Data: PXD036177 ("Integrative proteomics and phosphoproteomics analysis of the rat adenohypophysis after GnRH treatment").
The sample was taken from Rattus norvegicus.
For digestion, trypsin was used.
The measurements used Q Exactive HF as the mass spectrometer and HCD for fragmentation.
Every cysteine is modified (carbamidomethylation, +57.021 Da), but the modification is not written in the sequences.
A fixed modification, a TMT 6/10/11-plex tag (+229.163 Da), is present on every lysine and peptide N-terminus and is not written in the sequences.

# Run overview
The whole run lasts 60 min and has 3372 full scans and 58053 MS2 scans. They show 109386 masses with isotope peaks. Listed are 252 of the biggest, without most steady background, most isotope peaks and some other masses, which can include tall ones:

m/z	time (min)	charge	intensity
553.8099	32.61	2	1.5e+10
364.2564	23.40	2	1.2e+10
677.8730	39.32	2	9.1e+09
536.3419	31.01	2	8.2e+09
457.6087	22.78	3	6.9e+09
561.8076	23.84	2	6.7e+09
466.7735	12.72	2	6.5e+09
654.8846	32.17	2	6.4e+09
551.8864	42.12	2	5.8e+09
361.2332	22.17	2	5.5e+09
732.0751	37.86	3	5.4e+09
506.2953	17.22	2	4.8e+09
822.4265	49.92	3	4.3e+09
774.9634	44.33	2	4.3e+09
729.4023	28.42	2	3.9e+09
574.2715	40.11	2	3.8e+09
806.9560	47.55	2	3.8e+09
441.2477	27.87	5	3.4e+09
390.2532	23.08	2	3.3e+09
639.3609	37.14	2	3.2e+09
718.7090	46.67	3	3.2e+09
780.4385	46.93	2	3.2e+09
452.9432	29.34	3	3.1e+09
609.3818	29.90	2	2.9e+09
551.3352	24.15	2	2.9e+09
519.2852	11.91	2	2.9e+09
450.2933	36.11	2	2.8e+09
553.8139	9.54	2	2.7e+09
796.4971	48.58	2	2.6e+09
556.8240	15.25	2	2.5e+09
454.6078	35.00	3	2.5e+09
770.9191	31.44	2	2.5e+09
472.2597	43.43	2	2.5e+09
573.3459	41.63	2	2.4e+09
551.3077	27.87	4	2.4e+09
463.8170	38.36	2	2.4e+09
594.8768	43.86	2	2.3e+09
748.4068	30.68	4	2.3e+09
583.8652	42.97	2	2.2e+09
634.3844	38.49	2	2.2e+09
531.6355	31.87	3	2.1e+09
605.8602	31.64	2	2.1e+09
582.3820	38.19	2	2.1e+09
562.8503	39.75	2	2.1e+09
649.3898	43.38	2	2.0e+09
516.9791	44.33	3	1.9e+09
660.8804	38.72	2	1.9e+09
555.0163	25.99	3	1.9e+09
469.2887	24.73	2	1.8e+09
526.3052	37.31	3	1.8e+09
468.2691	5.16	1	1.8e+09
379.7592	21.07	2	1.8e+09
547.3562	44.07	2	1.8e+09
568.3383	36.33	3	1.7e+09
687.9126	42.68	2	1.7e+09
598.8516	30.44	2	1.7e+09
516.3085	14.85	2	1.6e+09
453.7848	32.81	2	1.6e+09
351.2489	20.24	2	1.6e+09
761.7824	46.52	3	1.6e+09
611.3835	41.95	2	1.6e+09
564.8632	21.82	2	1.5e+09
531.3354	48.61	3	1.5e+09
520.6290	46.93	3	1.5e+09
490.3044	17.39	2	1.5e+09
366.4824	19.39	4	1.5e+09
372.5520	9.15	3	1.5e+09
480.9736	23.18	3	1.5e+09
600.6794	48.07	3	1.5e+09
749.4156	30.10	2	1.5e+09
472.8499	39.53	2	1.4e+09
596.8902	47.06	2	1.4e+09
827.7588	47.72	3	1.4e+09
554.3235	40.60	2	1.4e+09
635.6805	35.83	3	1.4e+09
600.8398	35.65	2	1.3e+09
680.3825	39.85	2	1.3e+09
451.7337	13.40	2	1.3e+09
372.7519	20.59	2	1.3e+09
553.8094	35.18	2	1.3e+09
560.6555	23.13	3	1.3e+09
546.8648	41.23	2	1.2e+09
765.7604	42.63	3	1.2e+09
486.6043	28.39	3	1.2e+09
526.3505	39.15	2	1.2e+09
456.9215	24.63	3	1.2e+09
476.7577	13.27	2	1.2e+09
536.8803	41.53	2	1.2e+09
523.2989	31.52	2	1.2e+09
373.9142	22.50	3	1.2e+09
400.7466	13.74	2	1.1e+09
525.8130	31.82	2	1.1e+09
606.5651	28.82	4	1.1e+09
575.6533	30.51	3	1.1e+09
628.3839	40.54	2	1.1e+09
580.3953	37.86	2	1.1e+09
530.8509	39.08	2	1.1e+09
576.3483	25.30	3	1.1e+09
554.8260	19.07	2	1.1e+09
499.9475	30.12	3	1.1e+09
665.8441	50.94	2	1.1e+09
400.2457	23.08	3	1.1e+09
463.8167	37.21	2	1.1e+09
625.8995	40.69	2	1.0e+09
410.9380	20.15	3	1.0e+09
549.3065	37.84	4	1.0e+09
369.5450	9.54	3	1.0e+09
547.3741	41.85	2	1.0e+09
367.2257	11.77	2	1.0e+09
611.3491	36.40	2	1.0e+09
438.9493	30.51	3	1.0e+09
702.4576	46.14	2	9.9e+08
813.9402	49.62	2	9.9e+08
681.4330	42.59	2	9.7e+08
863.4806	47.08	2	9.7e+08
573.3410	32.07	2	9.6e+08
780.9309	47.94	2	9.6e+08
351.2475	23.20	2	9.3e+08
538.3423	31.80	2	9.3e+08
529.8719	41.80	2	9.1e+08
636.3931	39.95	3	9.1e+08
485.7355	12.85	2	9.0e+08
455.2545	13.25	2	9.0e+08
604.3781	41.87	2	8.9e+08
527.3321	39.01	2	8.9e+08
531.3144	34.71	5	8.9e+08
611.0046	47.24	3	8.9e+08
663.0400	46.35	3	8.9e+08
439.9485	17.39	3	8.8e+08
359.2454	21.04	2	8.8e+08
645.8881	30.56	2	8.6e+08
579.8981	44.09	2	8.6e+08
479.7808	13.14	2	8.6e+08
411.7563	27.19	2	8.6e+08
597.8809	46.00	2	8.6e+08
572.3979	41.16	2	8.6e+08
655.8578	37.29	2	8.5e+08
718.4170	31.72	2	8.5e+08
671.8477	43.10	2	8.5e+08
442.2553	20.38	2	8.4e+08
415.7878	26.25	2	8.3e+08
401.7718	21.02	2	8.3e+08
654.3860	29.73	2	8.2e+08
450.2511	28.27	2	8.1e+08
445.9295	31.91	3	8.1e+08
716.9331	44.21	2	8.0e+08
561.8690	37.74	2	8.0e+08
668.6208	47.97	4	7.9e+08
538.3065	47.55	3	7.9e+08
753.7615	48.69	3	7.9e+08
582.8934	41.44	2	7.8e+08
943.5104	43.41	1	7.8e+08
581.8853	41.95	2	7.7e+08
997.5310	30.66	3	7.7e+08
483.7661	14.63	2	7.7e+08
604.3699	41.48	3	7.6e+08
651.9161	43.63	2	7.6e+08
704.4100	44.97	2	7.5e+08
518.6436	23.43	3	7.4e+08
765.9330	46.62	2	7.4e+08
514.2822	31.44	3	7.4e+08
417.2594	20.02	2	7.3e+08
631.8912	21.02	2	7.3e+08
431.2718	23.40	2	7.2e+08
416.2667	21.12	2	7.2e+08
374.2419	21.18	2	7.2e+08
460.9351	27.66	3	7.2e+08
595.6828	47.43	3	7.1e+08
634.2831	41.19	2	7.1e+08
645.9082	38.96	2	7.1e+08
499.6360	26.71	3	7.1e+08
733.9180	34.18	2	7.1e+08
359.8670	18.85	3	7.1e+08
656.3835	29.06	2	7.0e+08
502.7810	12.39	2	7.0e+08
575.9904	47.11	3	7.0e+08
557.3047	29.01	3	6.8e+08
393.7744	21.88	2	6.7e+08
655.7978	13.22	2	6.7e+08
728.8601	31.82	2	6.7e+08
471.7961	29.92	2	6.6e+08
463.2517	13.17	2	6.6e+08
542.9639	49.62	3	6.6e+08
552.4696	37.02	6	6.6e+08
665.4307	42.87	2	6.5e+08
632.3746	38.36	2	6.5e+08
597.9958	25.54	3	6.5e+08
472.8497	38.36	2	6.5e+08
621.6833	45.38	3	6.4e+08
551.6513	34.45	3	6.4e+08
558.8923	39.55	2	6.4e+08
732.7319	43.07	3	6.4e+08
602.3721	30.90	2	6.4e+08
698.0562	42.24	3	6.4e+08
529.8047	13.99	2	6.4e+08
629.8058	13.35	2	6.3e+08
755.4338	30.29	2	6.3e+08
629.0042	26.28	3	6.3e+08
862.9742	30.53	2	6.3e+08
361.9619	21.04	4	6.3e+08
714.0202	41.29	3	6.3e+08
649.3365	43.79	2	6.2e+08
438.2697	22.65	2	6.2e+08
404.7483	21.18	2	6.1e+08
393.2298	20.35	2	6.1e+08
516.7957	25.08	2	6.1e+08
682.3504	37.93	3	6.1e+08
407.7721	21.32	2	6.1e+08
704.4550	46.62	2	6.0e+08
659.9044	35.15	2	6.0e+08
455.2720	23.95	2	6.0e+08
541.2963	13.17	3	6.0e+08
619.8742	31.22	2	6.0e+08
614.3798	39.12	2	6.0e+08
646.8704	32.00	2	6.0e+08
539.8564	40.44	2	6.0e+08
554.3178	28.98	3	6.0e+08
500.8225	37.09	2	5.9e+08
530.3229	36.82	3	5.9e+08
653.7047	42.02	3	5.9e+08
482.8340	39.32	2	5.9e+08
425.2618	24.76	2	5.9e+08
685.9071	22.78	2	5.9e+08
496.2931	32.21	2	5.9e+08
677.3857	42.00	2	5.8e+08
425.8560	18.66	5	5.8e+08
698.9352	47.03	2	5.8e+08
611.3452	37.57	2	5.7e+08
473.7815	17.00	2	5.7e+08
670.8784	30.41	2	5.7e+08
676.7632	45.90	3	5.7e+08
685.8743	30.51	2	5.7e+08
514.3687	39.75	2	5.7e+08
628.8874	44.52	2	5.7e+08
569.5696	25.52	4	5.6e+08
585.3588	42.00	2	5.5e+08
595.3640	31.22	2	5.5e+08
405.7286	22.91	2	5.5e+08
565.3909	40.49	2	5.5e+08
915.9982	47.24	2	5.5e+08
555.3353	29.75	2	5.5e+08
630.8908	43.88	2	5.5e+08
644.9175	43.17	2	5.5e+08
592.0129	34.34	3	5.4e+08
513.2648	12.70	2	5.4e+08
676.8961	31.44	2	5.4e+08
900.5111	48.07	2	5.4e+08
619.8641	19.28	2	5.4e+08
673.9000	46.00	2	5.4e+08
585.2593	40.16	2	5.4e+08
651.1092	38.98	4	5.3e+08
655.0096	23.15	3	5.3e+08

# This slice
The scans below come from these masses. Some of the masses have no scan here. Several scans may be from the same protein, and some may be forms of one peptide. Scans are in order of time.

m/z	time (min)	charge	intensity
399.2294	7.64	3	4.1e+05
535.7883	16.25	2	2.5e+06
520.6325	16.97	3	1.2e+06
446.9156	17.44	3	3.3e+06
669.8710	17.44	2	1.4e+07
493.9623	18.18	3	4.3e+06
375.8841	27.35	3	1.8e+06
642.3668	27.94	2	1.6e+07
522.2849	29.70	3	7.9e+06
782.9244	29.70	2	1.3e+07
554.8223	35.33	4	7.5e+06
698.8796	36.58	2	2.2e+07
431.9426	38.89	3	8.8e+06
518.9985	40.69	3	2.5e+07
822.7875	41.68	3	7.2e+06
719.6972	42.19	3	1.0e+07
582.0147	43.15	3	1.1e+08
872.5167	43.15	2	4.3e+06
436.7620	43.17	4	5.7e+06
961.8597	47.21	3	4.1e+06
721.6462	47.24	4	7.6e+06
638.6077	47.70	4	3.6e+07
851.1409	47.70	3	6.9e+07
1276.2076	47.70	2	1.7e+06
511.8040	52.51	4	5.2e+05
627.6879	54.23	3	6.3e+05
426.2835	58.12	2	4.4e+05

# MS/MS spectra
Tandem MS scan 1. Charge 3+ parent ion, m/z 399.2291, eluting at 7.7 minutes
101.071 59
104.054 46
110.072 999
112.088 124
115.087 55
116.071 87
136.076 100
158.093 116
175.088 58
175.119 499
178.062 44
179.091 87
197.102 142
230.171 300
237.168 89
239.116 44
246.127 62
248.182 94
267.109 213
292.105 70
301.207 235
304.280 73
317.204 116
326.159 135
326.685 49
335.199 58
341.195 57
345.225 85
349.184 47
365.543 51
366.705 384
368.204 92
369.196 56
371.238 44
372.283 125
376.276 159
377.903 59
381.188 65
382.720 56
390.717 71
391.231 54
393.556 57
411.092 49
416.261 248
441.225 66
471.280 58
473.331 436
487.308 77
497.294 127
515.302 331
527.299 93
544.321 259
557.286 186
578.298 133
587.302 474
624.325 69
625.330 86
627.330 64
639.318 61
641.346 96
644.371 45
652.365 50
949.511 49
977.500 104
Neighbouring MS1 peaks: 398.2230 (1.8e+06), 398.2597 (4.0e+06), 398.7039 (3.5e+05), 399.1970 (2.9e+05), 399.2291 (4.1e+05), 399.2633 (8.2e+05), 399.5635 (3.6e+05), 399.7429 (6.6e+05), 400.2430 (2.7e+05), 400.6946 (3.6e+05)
Explained peaks: imm. Q 101.071 | imm. H 110.072 | imm. R-NH3 112.088 | y1-NH3 158.093 | y1 175.119 | intact tag 230.171 | b1 317.204 | b4++ 326.685 | y6++ 341.195 | y3 345.225 | b5++ 390.717 | parent-NH3+++ 393.556 | y4 416.261 | a3 487.308 | b3-H2O 497.294 | b3 515.302 | y5-NH3 527.299 | y5 544.321 | b4 652.365
Match: SPTHQAAVR (secure, 99%)
Source protein: Seizure related 6 homolog (Sez6, F1MA42)

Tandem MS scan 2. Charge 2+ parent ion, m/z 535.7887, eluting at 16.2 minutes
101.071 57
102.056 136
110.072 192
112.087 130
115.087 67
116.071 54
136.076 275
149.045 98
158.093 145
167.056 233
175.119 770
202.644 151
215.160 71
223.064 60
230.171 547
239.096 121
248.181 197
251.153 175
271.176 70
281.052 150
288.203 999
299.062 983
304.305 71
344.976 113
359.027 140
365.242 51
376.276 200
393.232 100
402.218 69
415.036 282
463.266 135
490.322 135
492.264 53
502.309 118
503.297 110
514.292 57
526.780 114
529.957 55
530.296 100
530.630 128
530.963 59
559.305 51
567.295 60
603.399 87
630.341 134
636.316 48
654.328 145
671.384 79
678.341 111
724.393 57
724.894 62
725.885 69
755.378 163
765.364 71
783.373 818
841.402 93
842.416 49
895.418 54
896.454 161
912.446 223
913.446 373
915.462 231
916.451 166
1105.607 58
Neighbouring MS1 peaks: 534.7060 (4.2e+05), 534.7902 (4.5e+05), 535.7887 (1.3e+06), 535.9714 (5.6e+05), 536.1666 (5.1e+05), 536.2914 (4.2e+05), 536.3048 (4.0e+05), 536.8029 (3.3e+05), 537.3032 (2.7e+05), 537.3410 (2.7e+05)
Explained peaks: imm. E 102.056 | imm. R-NH3 112.087 | imm. Y 136.076 | y1-NH3 158.093 | y1 175.119 | intact tag 230.171 | y2-NH3 271.176 | y2 288.203 | a1 365.242 | b1 393.232 | parent-H2O++ 526.780 | b3 567.295 | b4-H2O 636.316 | b4 654.328 | y6 678.341 | a5 755.378 | b5-H2O 765.364 | b5 783.373 | b6 896.454
Match: YSSSEIR (secure, 99%)
Source protein: Dedicator of cytokinesis 8 (Dock8, A0A8I6A829)

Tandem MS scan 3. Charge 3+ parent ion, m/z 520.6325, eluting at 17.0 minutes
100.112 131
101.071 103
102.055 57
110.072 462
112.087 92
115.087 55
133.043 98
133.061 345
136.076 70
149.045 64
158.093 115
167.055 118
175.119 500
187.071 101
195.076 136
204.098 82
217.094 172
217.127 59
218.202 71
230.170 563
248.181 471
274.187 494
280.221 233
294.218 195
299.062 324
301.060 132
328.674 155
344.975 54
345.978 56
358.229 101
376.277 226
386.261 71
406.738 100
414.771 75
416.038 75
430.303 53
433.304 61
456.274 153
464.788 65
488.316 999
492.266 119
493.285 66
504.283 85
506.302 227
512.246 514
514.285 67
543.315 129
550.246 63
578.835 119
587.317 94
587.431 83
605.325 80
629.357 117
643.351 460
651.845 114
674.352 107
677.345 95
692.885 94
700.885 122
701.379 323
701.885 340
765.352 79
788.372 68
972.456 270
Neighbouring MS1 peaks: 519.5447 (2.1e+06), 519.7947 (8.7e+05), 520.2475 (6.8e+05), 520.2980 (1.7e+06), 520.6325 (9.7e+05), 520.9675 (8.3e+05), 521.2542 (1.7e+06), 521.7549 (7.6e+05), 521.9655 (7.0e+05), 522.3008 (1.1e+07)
Explained peaks: imm. E 102.055 | imm. R-NH3 112.087 | imm. C(cam) 133.043 | y1-NH3 158.093 | y1 175.119 | intact tag 230.170 | y2 274.187 | b1++ 294.218 | b3++ 386.261 | b4++ 414.771 | b6++ 543.315 | b7++ 578.835 | b1 587.431 | b8++ 643.351 | b9++ 692.885 | y7 788.372 | y9 972.456
Match: KPSGPCAEVR selected as M+1 (secure, 99%)
Source protein: KN motif and ankyrin repeat domains 1 (Kank1, A0A8I6GML0)

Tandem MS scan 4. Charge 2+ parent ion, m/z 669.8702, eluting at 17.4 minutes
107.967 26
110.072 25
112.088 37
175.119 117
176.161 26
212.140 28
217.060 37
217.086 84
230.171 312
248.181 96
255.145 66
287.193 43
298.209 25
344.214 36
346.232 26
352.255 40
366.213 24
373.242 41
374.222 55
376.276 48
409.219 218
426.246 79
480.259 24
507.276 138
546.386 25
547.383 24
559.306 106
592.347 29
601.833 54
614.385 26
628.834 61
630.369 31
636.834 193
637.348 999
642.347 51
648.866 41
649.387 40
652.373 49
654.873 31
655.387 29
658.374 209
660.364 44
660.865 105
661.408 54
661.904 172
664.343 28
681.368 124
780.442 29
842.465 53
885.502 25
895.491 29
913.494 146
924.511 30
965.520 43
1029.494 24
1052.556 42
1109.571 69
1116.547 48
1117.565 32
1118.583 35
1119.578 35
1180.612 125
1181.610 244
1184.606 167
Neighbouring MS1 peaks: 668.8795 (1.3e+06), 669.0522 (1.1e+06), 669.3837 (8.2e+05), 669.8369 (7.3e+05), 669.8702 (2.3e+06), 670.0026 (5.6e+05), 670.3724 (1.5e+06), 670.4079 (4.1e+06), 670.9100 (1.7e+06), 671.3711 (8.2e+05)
Explained peaks: imm. R-NH3 112.088 | y1 175.119 | intact tag 230.171 | y2-NH3 255.145 | b1 287.193 | a2 346.232 | b2 374.222 | y4-NH3 409.219 | y4 426.246 | y5-NH3 480.259 | b5 559.306 | b6 658.374 | parent-H2O++ 660.865 | y7-NH3 664.343 | y7 681.368 | y8 780.442 | b8 842.465 | a9 885.502 | b9-H2O 895.491 | b9 913.494 | y11 965.520 | y12 1052.556
Match: GSGGAVPSAPGPR (secure, 99%)
Source protein: Nuclear transcription factor, X-box binding-like 1 (Nfxl1, F1LNF3)

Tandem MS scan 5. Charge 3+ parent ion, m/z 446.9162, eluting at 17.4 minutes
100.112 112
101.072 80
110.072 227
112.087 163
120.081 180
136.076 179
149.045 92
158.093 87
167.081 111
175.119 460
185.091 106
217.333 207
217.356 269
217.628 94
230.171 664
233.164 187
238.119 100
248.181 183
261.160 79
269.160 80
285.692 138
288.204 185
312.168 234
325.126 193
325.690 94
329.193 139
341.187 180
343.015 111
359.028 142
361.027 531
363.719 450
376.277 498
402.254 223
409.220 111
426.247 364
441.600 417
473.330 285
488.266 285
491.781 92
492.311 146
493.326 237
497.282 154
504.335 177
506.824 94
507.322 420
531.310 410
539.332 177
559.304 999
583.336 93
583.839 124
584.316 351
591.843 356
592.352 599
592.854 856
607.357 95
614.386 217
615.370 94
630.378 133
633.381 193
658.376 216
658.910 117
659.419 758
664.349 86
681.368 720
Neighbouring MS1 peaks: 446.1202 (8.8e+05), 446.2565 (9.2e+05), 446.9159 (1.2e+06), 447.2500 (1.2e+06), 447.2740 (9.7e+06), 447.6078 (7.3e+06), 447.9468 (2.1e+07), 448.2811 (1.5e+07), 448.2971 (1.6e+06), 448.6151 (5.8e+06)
Same neutral mass as scan 4, at another charge and at about the same time. Recurring here: scan 4's b5, b6, y1, y4 and y7.
Explained peaks: imm. R-NH3 112.087 | y1-NH3 158.093 | y1 175.119 | intact tag 230.171 | y3-NH3 312.168 | y3 329.193 | y7++ 341.187 | y4-NH3 409.220 | y4 426.247 | b4 488.266 | y5 497.282 | a5 531.310 | b5 559.304 | y6 584.316 | a6 630.378 | b6 658.376 | y7-NH3 664.349 | y7 681.368
Match: GSGGAVPSAPGPR (secure, 99%)
Source protein: Nuclear transcription factor, X-box binding-like 1 (Nfxl1, F1LNF3)

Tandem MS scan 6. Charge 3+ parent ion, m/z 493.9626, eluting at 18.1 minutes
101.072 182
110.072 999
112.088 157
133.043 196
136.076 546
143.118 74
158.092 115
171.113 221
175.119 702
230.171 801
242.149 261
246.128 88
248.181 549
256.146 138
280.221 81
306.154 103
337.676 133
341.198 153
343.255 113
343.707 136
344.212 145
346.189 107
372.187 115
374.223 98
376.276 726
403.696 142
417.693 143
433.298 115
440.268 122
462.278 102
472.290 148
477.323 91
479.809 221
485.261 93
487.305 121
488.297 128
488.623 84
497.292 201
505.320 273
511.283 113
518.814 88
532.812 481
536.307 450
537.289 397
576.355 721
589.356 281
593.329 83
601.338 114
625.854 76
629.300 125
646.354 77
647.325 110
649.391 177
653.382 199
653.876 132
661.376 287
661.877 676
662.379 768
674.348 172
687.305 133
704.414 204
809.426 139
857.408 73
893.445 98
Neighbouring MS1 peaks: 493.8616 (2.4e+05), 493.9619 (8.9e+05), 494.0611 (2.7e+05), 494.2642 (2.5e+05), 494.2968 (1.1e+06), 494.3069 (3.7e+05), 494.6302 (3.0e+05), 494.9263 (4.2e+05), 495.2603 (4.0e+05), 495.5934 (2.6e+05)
Explained peaks: imm. Q 101.072 | imm. R-NH3 112.088 | imm. Y 136.076 | y1-NH3 158.092 | y1 175.119 | intact tag 230.171 | b3++ 440.268 | y4 487.305 | b4++ 497.292 | b5++ 532.812 | b6++ 589.356 | y5 601.338 | b7++ 653.382 | y7 893.445
Match: KYENAIQR (secure, 99%)
Source protein: Arylsulfatase K (Arsk, Q32KJ2)
Likely also present: GSYHCICK (3+), giving b2 374.223 | y1 376.276 | y2 536.307 | b3 537.289 | y3 649.391 | b4 674.348 | y4 809.426

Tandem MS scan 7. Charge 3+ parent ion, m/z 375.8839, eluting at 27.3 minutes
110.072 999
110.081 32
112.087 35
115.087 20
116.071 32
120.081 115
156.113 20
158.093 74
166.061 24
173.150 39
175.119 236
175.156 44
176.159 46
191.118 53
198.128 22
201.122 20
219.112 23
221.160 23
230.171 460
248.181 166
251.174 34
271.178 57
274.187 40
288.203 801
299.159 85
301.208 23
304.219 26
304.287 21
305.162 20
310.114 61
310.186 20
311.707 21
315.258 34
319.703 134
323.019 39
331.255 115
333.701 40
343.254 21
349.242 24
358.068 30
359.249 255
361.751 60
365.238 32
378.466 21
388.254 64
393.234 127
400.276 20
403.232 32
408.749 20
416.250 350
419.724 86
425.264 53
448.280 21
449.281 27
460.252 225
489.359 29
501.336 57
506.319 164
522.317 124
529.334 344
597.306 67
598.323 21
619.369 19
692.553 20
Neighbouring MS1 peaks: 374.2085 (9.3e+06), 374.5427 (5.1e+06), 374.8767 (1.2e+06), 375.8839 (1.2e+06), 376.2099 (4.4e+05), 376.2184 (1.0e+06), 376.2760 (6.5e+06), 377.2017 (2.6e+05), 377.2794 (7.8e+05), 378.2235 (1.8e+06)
Explained peaks: imm. H 110.072 | imm. R-NH3 112.087 | y1-NH3 158.093 | y1 175.119 | intact tag 230.171 | y2-NH3 271.178 | y2 288.203 | y5++ 299.159 | internal HGD 310.114 | b3++ 333.701 | a1 388.254 | y3 403.232 | b1 416.250 | b5++ 419.724 | y4 460.252 | a2 501.336 | b2 529.334 | y5 597.306
Match: WLHGDIR (secure, 99%)
Source protein: Methanethiol oxidase (Selenbp1, Q8VIF7)

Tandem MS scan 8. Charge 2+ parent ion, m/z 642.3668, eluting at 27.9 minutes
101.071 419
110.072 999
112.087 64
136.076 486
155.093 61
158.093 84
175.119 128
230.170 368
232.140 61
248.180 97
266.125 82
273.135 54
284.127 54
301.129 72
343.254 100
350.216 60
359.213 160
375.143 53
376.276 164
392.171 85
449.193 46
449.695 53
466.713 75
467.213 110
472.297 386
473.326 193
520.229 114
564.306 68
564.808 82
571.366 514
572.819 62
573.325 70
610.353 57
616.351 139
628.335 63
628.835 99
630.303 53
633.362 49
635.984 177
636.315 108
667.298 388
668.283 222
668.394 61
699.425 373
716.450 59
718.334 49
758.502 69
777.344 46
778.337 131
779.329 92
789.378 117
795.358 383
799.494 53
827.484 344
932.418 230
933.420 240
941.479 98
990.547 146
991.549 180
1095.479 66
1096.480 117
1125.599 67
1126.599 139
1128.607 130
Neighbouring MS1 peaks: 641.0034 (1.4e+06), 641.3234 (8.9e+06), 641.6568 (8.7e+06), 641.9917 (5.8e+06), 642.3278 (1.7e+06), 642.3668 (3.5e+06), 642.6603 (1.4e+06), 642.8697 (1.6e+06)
Explained peaks: imm. Y 136.076 | intact tag 230.170 | b1 343.254 | y1 376.276 | b4 616.351 | parent-H2O++ 633.362 | y6 941.479
Match: LSGEYEK (outside chance, 35%); LSADYEK (outside chance, 25%)
The evidence is split between these peptides.
Source protein: Heat shock 70 kDa protein 4 (Hspa4, O88600), if the peptide is right
Likely also present: ELVQQYHQFQCGR (3+), giving y1 175.119 | y2 232.140 | y3 392.171 | b2 472.297 | y4 520.229 | b3 571.366 | y5 667.298 | b4 699.425 | y6 795.358 | b5 827.484 | y7 932.418 | b6 990.547 | y8 1095.479

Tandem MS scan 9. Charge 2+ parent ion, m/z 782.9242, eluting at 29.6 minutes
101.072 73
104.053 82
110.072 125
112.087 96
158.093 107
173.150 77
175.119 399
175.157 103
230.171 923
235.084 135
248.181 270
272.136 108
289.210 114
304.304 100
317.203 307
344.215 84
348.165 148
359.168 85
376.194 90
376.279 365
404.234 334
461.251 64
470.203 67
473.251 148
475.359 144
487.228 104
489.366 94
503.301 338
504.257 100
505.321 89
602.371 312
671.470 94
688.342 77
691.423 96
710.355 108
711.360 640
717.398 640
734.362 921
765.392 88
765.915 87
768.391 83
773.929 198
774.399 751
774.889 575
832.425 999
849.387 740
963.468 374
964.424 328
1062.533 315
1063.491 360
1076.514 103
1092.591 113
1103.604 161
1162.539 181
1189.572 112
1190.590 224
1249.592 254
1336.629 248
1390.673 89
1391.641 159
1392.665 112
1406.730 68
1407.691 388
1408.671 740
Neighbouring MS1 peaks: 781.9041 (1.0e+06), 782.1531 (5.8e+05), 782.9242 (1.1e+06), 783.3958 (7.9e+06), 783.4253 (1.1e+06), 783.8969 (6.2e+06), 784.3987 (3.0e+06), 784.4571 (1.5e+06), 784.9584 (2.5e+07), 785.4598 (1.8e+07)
Explained peaks: intact tag 230.171 | b1 344.215 | y1 376.279 | b2 473.251 | y2 505.321 | b5 688.342 | y4 691.423 | parent-H2O++ 773.929 | y8 1092.591 | b9 1189.572
Match: NEGGTWSVEK (probable, 90%)
Source protein: Methanethiol oxidase (Selenbp1, Q8VIF7)

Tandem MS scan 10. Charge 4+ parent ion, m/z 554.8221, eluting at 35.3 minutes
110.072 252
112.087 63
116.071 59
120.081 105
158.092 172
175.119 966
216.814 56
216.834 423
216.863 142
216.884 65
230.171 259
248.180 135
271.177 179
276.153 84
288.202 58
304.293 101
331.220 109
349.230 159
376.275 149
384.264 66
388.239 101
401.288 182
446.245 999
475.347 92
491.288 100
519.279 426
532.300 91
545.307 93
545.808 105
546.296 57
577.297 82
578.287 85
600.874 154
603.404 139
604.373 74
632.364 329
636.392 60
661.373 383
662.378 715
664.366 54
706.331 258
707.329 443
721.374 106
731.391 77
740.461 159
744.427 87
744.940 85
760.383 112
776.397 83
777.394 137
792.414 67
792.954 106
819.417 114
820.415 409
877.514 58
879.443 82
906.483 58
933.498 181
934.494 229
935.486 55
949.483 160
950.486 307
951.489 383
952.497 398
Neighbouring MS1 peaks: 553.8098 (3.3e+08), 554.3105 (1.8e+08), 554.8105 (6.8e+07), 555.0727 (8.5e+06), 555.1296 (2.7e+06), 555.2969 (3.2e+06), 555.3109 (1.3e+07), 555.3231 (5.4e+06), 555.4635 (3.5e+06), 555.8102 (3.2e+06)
Explained peaks: imm. H 110.072 | intact tag 230.171 | y1 376.275 | b2 388.239 | y2 475.347 | a3 491.288 | b3 519.279 | y8++ 600.874 | y3 603.404 | a4 604.373 | b4 632.364 | y9++ 636.392 | y4 740.461 | y11++ 744.427 | y12++ 792.954 | y5 877.514
Match: GTMIPSEAPLLHHQVK (secure, 99%)
Source protein: Large ribosomal subunit protein uL24m (Mrpl24, Q66H47)
Likely also present: TDMELLR (2+), giving y1 175.119 | y2 288.202 | y3 401.288 | b2 446.245 | y5 661.373 | b4 706.331 | y6 776.397

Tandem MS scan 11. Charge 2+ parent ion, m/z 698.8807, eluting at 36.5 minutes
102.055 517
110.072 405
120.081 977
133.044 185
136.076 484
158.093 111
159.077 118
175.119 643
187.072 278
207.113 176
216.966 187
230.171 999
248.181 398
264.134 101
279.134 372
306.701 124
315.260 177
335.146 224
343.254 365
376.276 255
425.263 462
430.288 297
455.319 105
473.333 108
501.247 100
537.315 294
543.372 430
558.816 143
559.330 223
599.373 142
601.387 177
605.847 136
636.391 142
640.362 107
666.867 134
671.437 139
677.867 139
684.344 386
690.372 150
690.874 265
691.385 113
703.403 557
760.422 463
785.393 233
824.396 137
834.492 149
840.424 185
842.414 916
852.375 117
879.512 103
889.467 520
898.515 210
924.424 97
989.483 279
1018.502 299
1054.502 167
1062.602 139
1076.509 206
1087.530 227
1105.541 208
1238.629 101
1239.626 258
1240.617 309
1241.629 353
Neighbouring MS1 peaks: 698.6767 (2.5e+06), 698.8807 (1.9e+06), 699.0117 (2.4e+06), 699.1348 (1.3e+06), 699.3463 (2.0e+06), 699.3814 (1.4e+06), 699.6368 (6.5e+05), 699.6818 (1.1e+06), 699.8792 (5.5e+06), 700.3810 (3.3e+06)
Explained peaks: imm. E 102.055 | imm. C(cam) 133.044 | imm. Y 136.076 | y1-NH3 158.093 | y1 175.119 | intact tag 230.171 | a1 315.260 | y2 335.146 | b1 343.254 | b5 834.492 | y8 1054.502 | b7 1062.602
Match: ITNLYVECR (secure, 99%)
Source protein: Nuclear transcription factor, X-box binding-like 1 (Nfxl1, F1LNF3)
Likely also present: LSLCGEESFGTGSDHIR (3+), giving y3 425.263 | b2 430.288 | b3 543.372 | y6 684.344 | b4 703.403 | b5 760.422 | y7 785.393 | y8 842.414 | b6 889.467 | y9 989.483 | b7 1018.502 | y10 1076.509 | b8 1105.541

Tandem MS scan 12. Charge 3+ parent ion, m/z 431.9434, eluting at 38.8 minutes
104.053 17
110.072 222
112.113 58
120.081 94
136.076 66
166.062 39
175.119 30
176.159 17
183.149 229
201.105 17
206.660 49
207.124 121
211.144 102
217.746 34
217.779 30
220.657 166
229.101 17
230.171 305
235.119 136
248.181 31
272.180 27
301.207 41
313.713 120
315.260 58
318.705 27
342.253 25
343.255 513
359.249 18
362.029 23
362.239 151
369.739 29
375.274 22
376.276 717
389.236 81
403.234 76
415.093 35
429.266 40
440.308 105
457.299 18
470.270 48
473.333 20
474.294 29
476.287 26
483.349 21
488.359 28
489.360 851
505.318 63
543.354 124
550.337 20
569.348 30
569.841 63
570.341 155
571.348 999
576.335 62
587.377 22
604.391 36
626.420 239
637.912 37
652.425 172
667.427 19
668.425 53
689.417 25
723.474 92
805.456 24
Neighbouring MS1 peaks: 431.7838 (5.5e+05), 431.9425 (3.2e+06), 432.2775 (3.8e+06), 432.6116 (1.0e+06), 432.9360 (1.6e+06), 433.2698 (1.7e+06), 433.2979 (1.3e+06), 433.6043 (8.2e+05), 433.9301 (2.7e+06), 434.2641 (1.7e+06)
Explained peaks: imm. M 104.053 | imm. H 110.072 | internal PM-CO 201.105 | internal PH-CO 207.124 | internal PM 229.101 | intact tag 230.171 | internal PH 235.119 | y3++ 313.713 | a1 315.260 | b1 343.255 | y1-NH3 359.249 | y4++ 362.239 | y1 376.276 | b5++ 403.234 | b2 440.308 | y6++ 476.287 | y2 489.360 | a3 543.354 | b3 571.348 | y3 626.420 | y4 723.474 | b5 805.456
Match: LPMPHLK (probable, 90%); LPMPHIK (outside chance, 5%)
Mass alone cannot separate the I and L versions.
Source protein: Methanethiol oxidase (Selenbp1, Q8VIF7) (or a close relative)

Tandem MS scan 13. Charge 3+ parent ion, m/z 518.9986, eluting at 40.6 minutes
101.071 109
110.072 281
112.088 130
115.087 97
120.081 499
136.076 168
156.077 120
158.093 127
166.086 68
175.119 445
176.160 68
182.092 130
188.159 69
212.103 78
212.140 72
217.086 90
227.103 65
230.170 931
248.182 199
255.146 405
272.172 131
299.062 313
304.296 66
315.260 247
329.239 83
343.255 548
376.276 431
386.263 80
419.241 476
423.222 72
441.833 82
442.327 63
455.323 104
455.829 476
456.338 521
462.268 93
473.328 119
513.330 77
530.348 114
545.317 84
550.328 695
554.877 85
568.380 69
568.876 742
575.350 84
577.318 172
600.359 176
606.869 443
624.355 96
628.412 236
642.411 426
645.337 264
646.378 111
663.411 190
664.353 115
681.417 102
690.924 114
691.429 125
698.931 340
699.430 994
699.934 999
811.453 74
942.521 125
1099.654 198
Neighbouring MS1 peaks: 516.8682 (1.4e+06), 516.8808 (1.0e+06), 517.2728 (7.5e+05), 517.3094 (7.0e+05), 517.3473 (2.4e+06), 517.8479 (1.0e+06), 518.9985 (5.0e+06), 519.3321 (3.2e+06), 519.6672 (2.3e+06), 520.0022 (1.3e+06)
Explained peaks: imm. R-NH3 112.088 | imm. F 120.081 | y1-NH3 158.093 | y1 175.119 | internal PE 227.103 | intact tag 230.170 | y2-NH3 255.146 | y2 272.172 | a1 315.260 | b1 343.255 | y3 419.241 | b4++ 455.829 | b2 456.338 | y7++ 550.328 | b6++ 568.876 | y8++ 606.869 | b7++ 642.411 | y5 645.337 | internal PKPE 681.417 | y7 1099.654
Match: IIPKPEFPR (secure, 99%)
Source protein: Large ribosomal subunit protein uL24m (Mrpl24, Q66H47)

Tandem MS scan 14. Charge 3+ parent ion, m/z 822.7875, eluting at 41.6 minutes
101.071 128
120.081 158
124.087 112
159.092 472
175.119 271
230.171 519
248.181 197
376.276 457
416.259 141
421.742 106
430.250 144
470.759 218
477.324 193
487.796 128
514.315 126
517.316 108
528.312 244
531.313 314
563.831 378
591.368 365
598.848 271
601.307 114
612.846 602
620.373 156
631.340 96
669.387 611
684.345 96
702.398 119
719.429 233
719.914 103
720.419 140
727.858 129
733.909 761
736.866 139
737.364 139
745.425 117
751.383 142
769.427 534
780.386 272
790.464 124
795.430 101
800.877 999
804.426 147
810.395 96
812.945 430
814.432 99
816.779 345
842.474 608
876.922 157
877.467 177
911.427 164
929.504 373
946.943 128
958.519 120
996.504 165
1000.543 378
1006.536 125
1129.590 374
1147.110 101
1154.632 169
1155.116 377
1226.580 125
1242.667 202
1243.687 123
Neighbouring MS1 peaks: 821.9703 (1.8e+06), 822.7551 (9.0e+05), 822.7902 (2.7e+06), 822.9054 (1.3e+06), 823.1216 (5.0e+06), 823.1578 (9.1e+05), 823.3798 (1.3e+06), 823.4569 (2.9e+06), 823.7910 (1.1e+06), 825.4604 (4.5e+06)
Explained peaks: imm. Q 101.071 | y1 175.119 | intact tag 230.171 | y3 416.259 | y7++ 421.742 | b4++ 487.796 | b5++ 531.313 | b6++ 612.846 | b7++ 669.387 | b8++ 733.909 | y6 745.425 | b9++ 769.427 | b10-NH3++ 804.426 | b10++ 812.945 | parent-H2O+++ 816.779 | y7 842.474 | y8 929.504 | y9 1000.543 | y10 1129.590 | y11 1242.667
Match: LKNCSYLEASPSLEQLR (secure, 99%)
Source protein: Arginine--tRNA ligase, cytoplasmic (Rars1, P40329)

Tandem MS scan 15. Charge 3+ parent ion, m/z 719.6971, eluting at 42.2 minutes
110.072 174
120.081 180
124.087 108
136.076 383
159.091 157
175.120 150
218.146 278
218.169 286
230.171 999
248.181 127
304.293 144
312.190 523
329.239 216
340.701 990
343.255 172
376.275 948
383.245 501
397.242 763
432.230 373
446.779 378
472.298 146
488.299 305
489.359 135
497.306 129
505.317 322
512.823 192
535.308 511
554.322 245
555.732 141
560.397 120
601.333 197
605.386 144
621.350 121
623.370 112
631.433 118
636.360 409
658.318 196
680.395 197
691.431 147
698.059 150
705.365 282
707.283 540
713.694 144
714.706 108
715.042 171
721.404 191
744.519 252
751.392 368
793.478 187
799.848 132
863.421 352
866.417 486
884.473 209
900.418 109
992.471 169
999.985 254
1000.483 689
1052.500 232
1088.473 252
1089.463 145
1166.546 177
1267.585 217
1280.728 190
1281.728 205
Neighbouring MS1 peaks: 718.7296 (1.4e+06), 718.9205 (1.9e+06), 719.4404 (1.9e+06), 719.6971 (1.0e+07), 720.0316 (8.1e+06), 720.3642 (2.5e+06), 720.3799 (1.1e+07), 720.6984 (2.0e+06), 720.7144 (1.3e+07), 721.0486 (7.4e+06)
Explained peaks: imm. Y 136.076 | intact tag 230.171 | y1 376.275 | b2 432.230 | y2 489.359 | y8++ 535.308 | y3 560.397 | y4 631.433 | parent-H2O+++ 713.694 | y5 744.519 | y14++ 863.421 | b8 1088.473
Match: SDGGYTYDTSDLAAIK with a sodium ion in place of a proton (+21.982 Da); the site is not settled (uncertain, 40%)
Source protein: Arginine--tRNA ligase, cytoplasmic (Rars1, P40329), if the peptide is right

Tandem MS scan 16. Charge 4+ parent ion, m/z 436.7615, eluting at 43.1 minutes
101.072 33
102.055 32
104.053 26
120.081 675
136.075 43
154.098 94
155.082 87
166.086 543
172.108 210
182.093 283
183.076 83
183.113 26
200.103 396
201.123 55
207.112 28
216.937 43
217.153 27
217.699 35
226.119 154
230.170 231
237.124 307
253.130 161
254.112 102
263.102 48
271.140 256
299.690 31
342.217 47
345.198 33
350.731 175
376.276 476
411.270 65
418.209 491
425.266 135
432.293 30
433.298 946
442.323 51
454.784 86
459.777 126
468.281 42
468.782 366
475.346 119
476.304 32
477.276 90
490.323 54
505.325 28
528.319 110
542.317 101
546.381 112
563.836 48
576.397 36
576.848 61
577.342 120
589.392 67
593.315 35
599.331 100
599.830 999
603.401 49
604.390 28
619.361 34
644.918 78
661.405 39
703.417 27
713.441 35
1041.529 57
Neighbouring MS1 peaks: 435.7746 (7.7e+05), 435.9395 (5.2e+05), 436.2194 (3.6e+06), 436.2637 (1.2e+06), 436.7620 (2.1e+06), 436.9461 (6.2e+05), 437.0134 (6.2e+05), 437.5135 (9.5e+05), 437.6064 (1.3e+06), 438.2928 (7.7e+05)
Explained peaks: imm. F 120.081 | y2++ 217.153 | intact tag 230.170 | internal FD 263.102 | b1 345.198 | y1 376.276 | b3++ 425.266 | y2 433.298 | b4-H2O++ 459.777 | b4++ 468.782 | b5++ 542.317 | y3 546.381 | b6++ 599.830 | y4 661.405
Match: DKFSFDLGK (secure, 99%)
Source protein: Peptidyl-prolyl cis-trans isomerase FKBP4 (Fkbp4, Q9QVC8)

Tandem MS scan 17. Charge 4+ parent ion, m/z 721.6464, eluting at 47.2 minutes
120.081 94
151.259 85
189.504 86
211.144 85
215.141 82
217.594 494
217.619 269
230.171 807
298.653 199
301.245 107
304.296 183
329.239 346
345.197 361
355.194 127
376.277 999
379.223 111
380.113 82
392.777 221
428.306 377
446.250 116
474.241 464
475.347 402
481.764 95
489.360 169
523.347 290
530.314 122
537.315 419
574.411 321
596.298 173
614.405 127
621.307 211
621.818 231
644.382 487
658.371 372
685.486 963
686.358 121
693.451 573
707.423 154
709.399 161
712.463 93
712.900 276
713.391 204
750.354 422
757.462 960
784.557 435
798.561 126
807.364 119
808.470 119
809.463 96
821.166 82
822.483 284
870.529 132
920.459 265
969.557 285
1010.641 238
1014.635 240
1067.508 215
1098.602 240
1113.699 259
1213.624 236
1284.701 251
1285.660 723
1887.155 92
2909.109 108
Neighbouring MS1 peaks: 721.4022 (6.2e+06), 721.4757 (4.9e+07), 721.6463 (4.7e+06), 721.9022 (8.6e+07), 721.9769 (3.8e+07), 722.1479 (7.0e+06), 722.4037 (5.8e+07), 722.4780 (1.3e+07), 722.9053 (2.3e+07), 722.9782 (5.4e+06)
Explained peaks: intact tag 230.171 | y1 376.277 | y5++ 392.777 | y2 475.347 | b4 530.314 | y3 574.411 | b5 658.371 | y5 784.557 | b7 870.529 | y7 1010.641
Match: GGSVQVLEDQELTCQPEPLVVK (probable, 90%)
Source protein: Methanethiol oxidase (Selenbp1, Q8VIF7)
Likely also present: DNHLLGTFDLTGIPPAPR (3+), giving y5 537.315 | b3 596.298 | y7 707.423 | y8 808.470 | y12 1284.701

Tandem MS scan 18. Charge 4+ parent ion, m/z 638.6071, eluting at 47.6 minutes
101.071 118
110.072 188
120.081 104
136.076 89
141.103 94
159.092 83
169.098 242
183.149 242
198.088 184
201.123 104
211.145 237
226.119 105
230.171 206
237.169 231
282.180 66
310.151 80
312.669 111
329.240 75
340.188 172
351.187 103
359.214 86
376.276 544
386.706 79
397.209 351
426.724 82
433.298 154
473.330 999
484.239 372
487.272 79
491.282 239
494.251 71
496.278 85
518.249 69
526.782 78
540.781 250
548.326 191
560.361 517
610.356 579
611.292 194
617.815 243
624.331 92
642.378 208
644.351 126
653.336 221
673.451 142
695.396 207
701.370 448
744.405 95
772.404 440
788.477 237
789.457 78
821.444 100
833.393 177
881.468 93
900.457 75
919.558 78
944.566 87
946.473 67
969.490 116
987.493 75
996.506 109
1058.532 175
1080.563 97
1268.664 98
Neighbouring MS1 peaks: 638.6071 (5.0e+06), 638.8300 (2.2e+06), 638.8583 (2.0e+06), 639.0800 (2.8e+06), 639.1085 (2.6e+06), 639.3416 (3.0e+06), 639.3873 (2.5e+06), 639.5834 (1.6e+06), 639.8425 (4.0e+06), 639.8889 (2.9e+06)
Explained peaks: imm. Q 101.071 | intact tag 230.171 | y2++ 237.169 | internal APL 282.180 | b1 329.240 | internal PLE 340.188 | y1 376.276 | internal PLEG 397.209 | y2 473.330 | internal PLEGV 496.278 | y3 560.361 | y10++ 642.378 | b4 644.351 | y4 673.451 | b5 701.370 | b6 772.404 | y5 788.477 | b7 900.457 | y7 944.566 | b8-H2O 969.490 | b8 987.493 | b9 1058.532 | b11 1268.664
Match: VAEN[Deamidated]GAQSAPLPLEGVDISPK (probable, 95%)
Source protein: Peptidyl-prolyl cis-trans isomerase FKBP4 (Fkbp4, Q9QVC8)

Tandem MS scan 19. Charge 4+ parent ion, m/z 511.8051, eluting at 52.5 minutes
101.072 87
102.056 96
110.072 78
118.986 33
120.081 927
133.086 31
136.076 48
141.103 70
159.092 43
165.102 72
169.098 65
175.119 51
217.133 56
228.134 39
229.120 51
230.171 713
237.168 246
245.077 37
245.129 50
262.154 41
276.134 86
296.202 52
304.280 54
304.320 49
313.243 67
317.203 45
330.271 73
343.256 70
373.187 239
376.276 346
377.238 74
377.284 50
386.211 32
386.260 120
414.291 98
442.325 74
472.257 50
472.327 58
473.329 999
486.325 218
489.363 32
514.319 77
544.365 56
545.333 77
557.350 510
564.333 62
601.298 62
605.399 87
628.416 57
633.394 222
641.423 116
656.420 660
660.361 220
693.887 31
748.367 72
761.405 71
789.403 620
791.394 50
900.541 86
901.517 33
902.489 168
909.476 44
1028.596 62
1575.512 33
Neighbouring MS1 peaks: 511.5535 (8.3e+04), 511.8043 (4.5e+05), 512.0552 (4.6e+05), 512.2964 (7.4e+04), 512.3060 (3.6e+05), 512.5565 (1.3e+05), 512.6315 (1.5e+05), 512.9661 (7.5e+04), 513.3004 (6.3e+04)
Explained peaks: imm. Q 101.072 | imm. E 102.056 | imm. F 120.081 | internal PA-CO 141.103 | internal PA 169.098 | internal PF-CO 217.133 | internal QV 228.134 | internal VE 229.120 | intact tag 230.171 | y2++ 237.168 | internal PF 245.129 | internal FQ 276.134 | b1 343.256 | internal PFQ 373.187 | y1 376.276 | b2 442.325 | internal VPFQ 472.257 | y2 473.329 | y3 544.365 | b3 557.350 | internal PFQVE 601.298 | y4 641.423 | b4 656.420 | internal PFQVEF 748.367 | b6 900.541 | b7 1028.596
Match: LVDVPFQVEFPAPK (secure, 99%)
Source protein: Amyloid beta precursor protein binding family B member 1 (Apbb1, P46933)

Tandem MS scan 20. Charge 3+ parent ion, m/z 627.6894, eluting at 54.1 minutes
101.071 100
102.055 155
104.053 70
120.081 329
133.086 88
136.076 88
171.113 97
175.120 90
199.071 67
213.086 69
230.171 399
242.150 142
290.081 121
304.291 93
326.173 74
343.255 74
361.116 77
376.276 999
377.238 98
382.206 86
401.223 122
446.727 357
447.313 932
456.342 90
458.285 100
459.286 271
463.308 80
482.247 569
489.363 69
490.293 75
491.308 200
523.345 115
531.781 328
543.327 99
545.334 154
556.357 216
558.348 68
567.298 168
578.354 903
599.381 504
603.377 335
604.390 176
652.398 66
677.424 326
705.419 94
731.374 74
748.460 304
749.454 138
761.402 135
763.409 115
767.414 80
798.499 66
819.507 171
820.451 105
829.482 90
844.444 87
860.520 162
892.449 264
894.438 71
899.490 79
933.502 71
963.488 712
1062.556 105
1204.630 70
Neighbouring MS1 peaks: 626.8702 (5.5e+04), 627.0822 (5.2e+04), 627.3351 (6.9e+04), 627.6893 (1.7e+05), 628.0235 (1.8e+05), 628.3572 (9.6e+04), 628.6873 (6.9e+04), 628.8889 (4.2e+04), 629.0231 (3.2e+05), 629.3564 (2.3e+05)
Explained peaks: imm. E 102.055 | imm. M 104.053 | internal AV 171.113 | intact tag 230.171 | internal AVA 242.150 | internal CE 290.081 | internal CEA 361.116 | y1 376.276 | y2 447.313 | b2 490.293 | y3 578.354 | b3 603.377 | y4 677.424 | y5 748.460 | b4 763.409 | y6 819.507 | b5 892.449 | b6-CH4SO 899.490 | b6 963.488 | b7 1062.556 | b9 1204.630
Match: M[Oxidation]LLCEAVAAVMAK (secure, 99%)
Source protein: Arginine--tRNA ligase, cytoplasmic (Rars1, P40329)

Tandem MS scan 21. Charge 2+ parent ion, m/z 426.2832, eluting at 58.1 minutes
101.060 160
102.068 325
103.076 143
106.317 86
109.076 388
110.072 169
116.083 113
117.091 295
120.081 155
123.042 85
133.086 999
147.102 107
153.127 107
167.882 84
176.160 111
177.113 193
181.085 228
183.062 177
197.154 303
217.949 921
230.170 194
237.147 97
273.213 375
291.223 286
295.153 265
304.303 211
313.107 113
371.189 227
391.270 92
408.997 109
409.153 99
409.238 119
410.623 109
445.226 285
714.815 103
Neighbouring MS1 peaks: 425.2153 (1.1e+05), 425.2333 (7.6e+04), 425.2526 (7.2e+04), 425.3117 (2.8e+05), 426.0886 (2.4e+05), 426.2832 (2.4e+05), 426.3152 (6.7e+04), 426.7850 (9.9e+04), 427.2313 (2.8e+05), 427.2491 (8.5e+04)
Explained peaks: -
Match: unassigned

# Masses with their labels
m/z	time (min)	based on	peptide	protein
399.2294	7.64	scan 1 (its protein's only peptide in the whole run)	SPTHQAAVR	Sez6 (rests on one peptide)
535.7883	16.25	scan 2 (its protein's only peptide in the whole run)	YSSSEIR	Dock8 (rests on one peptide)
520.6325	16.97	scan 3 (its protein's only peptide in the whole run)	KPSGPCAEVR selected as M+1	Kank1 (rests on one peptide)
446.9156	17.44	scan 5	GSGGAVPSAPGPR	Nfxl1
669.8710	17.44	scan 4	GSGGAVPSAPGPR	Nfxl1
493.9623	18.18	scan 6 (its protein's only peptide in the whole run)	KYENAIQR	Arsk (rests on one peptide)
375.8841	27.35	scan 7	WLHGDIR	Selenbp1
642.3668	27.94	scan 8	LSGEYEK (only a guess)	Hspa4, if the peptide is right
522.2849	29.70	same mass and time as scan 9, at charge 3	NEGGTWSVEK	Selenbp1
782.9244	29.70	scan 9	NEGGTWSVEK	Selenbp1
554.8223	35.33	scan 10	GTMIPSEAPLLHHQVK	Mrpl24
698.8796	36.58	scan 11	ITNLYVECR	Nfxl1
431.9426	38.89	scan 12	LPMPHLK	Selenbp1 (or a close relative)
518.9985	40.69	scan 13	IIPKPEFPR	Mrpl24
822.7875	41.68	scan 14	LKNCSYLEASPSLEQLR	Rars1
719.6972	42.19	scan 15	SDGGYTYDTSDLAAIK with a sodium ion in place of a proton (+21.982 Da) (unlocalised) (only a guess)	Rars1, if the peptide is right
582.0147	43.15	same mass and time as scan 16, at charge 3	DKFSFDLGK	Fkbp4
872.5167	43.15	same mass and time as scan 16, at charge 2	DKFSFDLGK	Fkbp4
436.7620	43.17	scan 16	DKFSFDLGK	Fkbp4
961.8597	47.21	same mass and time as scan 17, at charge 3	GGSVQVLEDQELTCQPEPLVVK	Selenbp1
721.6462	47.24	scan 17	GGSVQVLEDQELTCQPEPLVVK	Selenbp1
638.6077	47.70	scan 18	VAEN[Deamidated]GAQSAPLPLEGVDISPK	Fkbp4
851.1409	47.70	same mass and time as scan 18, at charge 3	VAEN[Deamidated]GAQSAPLPLEGVDISPK	Fkbp4
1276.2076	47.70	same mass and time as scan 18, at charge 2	VAEN[Deamidated]GAQSAPLPLEGVDISPK	Fkbp4
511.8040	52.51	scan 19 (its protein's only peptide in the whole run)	LVDVPFQVEFPAPK	Apbb1 (rests on one peptide)
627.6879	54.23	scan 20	M[Oxidation]LLCEAVAAVMAK	Rars1
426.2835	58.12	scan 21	unknown	-

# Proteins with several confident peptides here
- Scans 4, 5 and 11: 2 peptides of Nuclear transcription factor, X-box binding-like 1 (Nfxl1, F1LNF3). These scans cover residues 41-53 and 795-803 of its 965 residues.
- Scans 7, 9, 12 and 17: 4 peptides of Methanethiol oxidase (Selenbp1, Q8VIF7). These scans cover residues 63-69, 280-289, 327-333 and 358-379 of its 472 residues. 1 of the peptides could also come from a close relative.
- Scans 10 and 13: 2 peptides of Large ribosomal subunit protein uL24m (Mrpl24, Q66H47). These scans cover residues 106-121 and 153-161 of its 216 residues.
- Scans 14 and 20: 2 peptides of Arginine--tRNA ligase, cytoplasmic (Rars1, P40329). These scans cover residues 29-45 and 635-647 of its 660 residues. Scan 15 may belong here too.
- Scans 16 and 18: 2 peptides of Peptidyl-prolyl cis-trans isomerase FKBP4 (Fkbp4, Q9QVC8). These scans cover residues 8-28 and 75-83 of its 458 residues.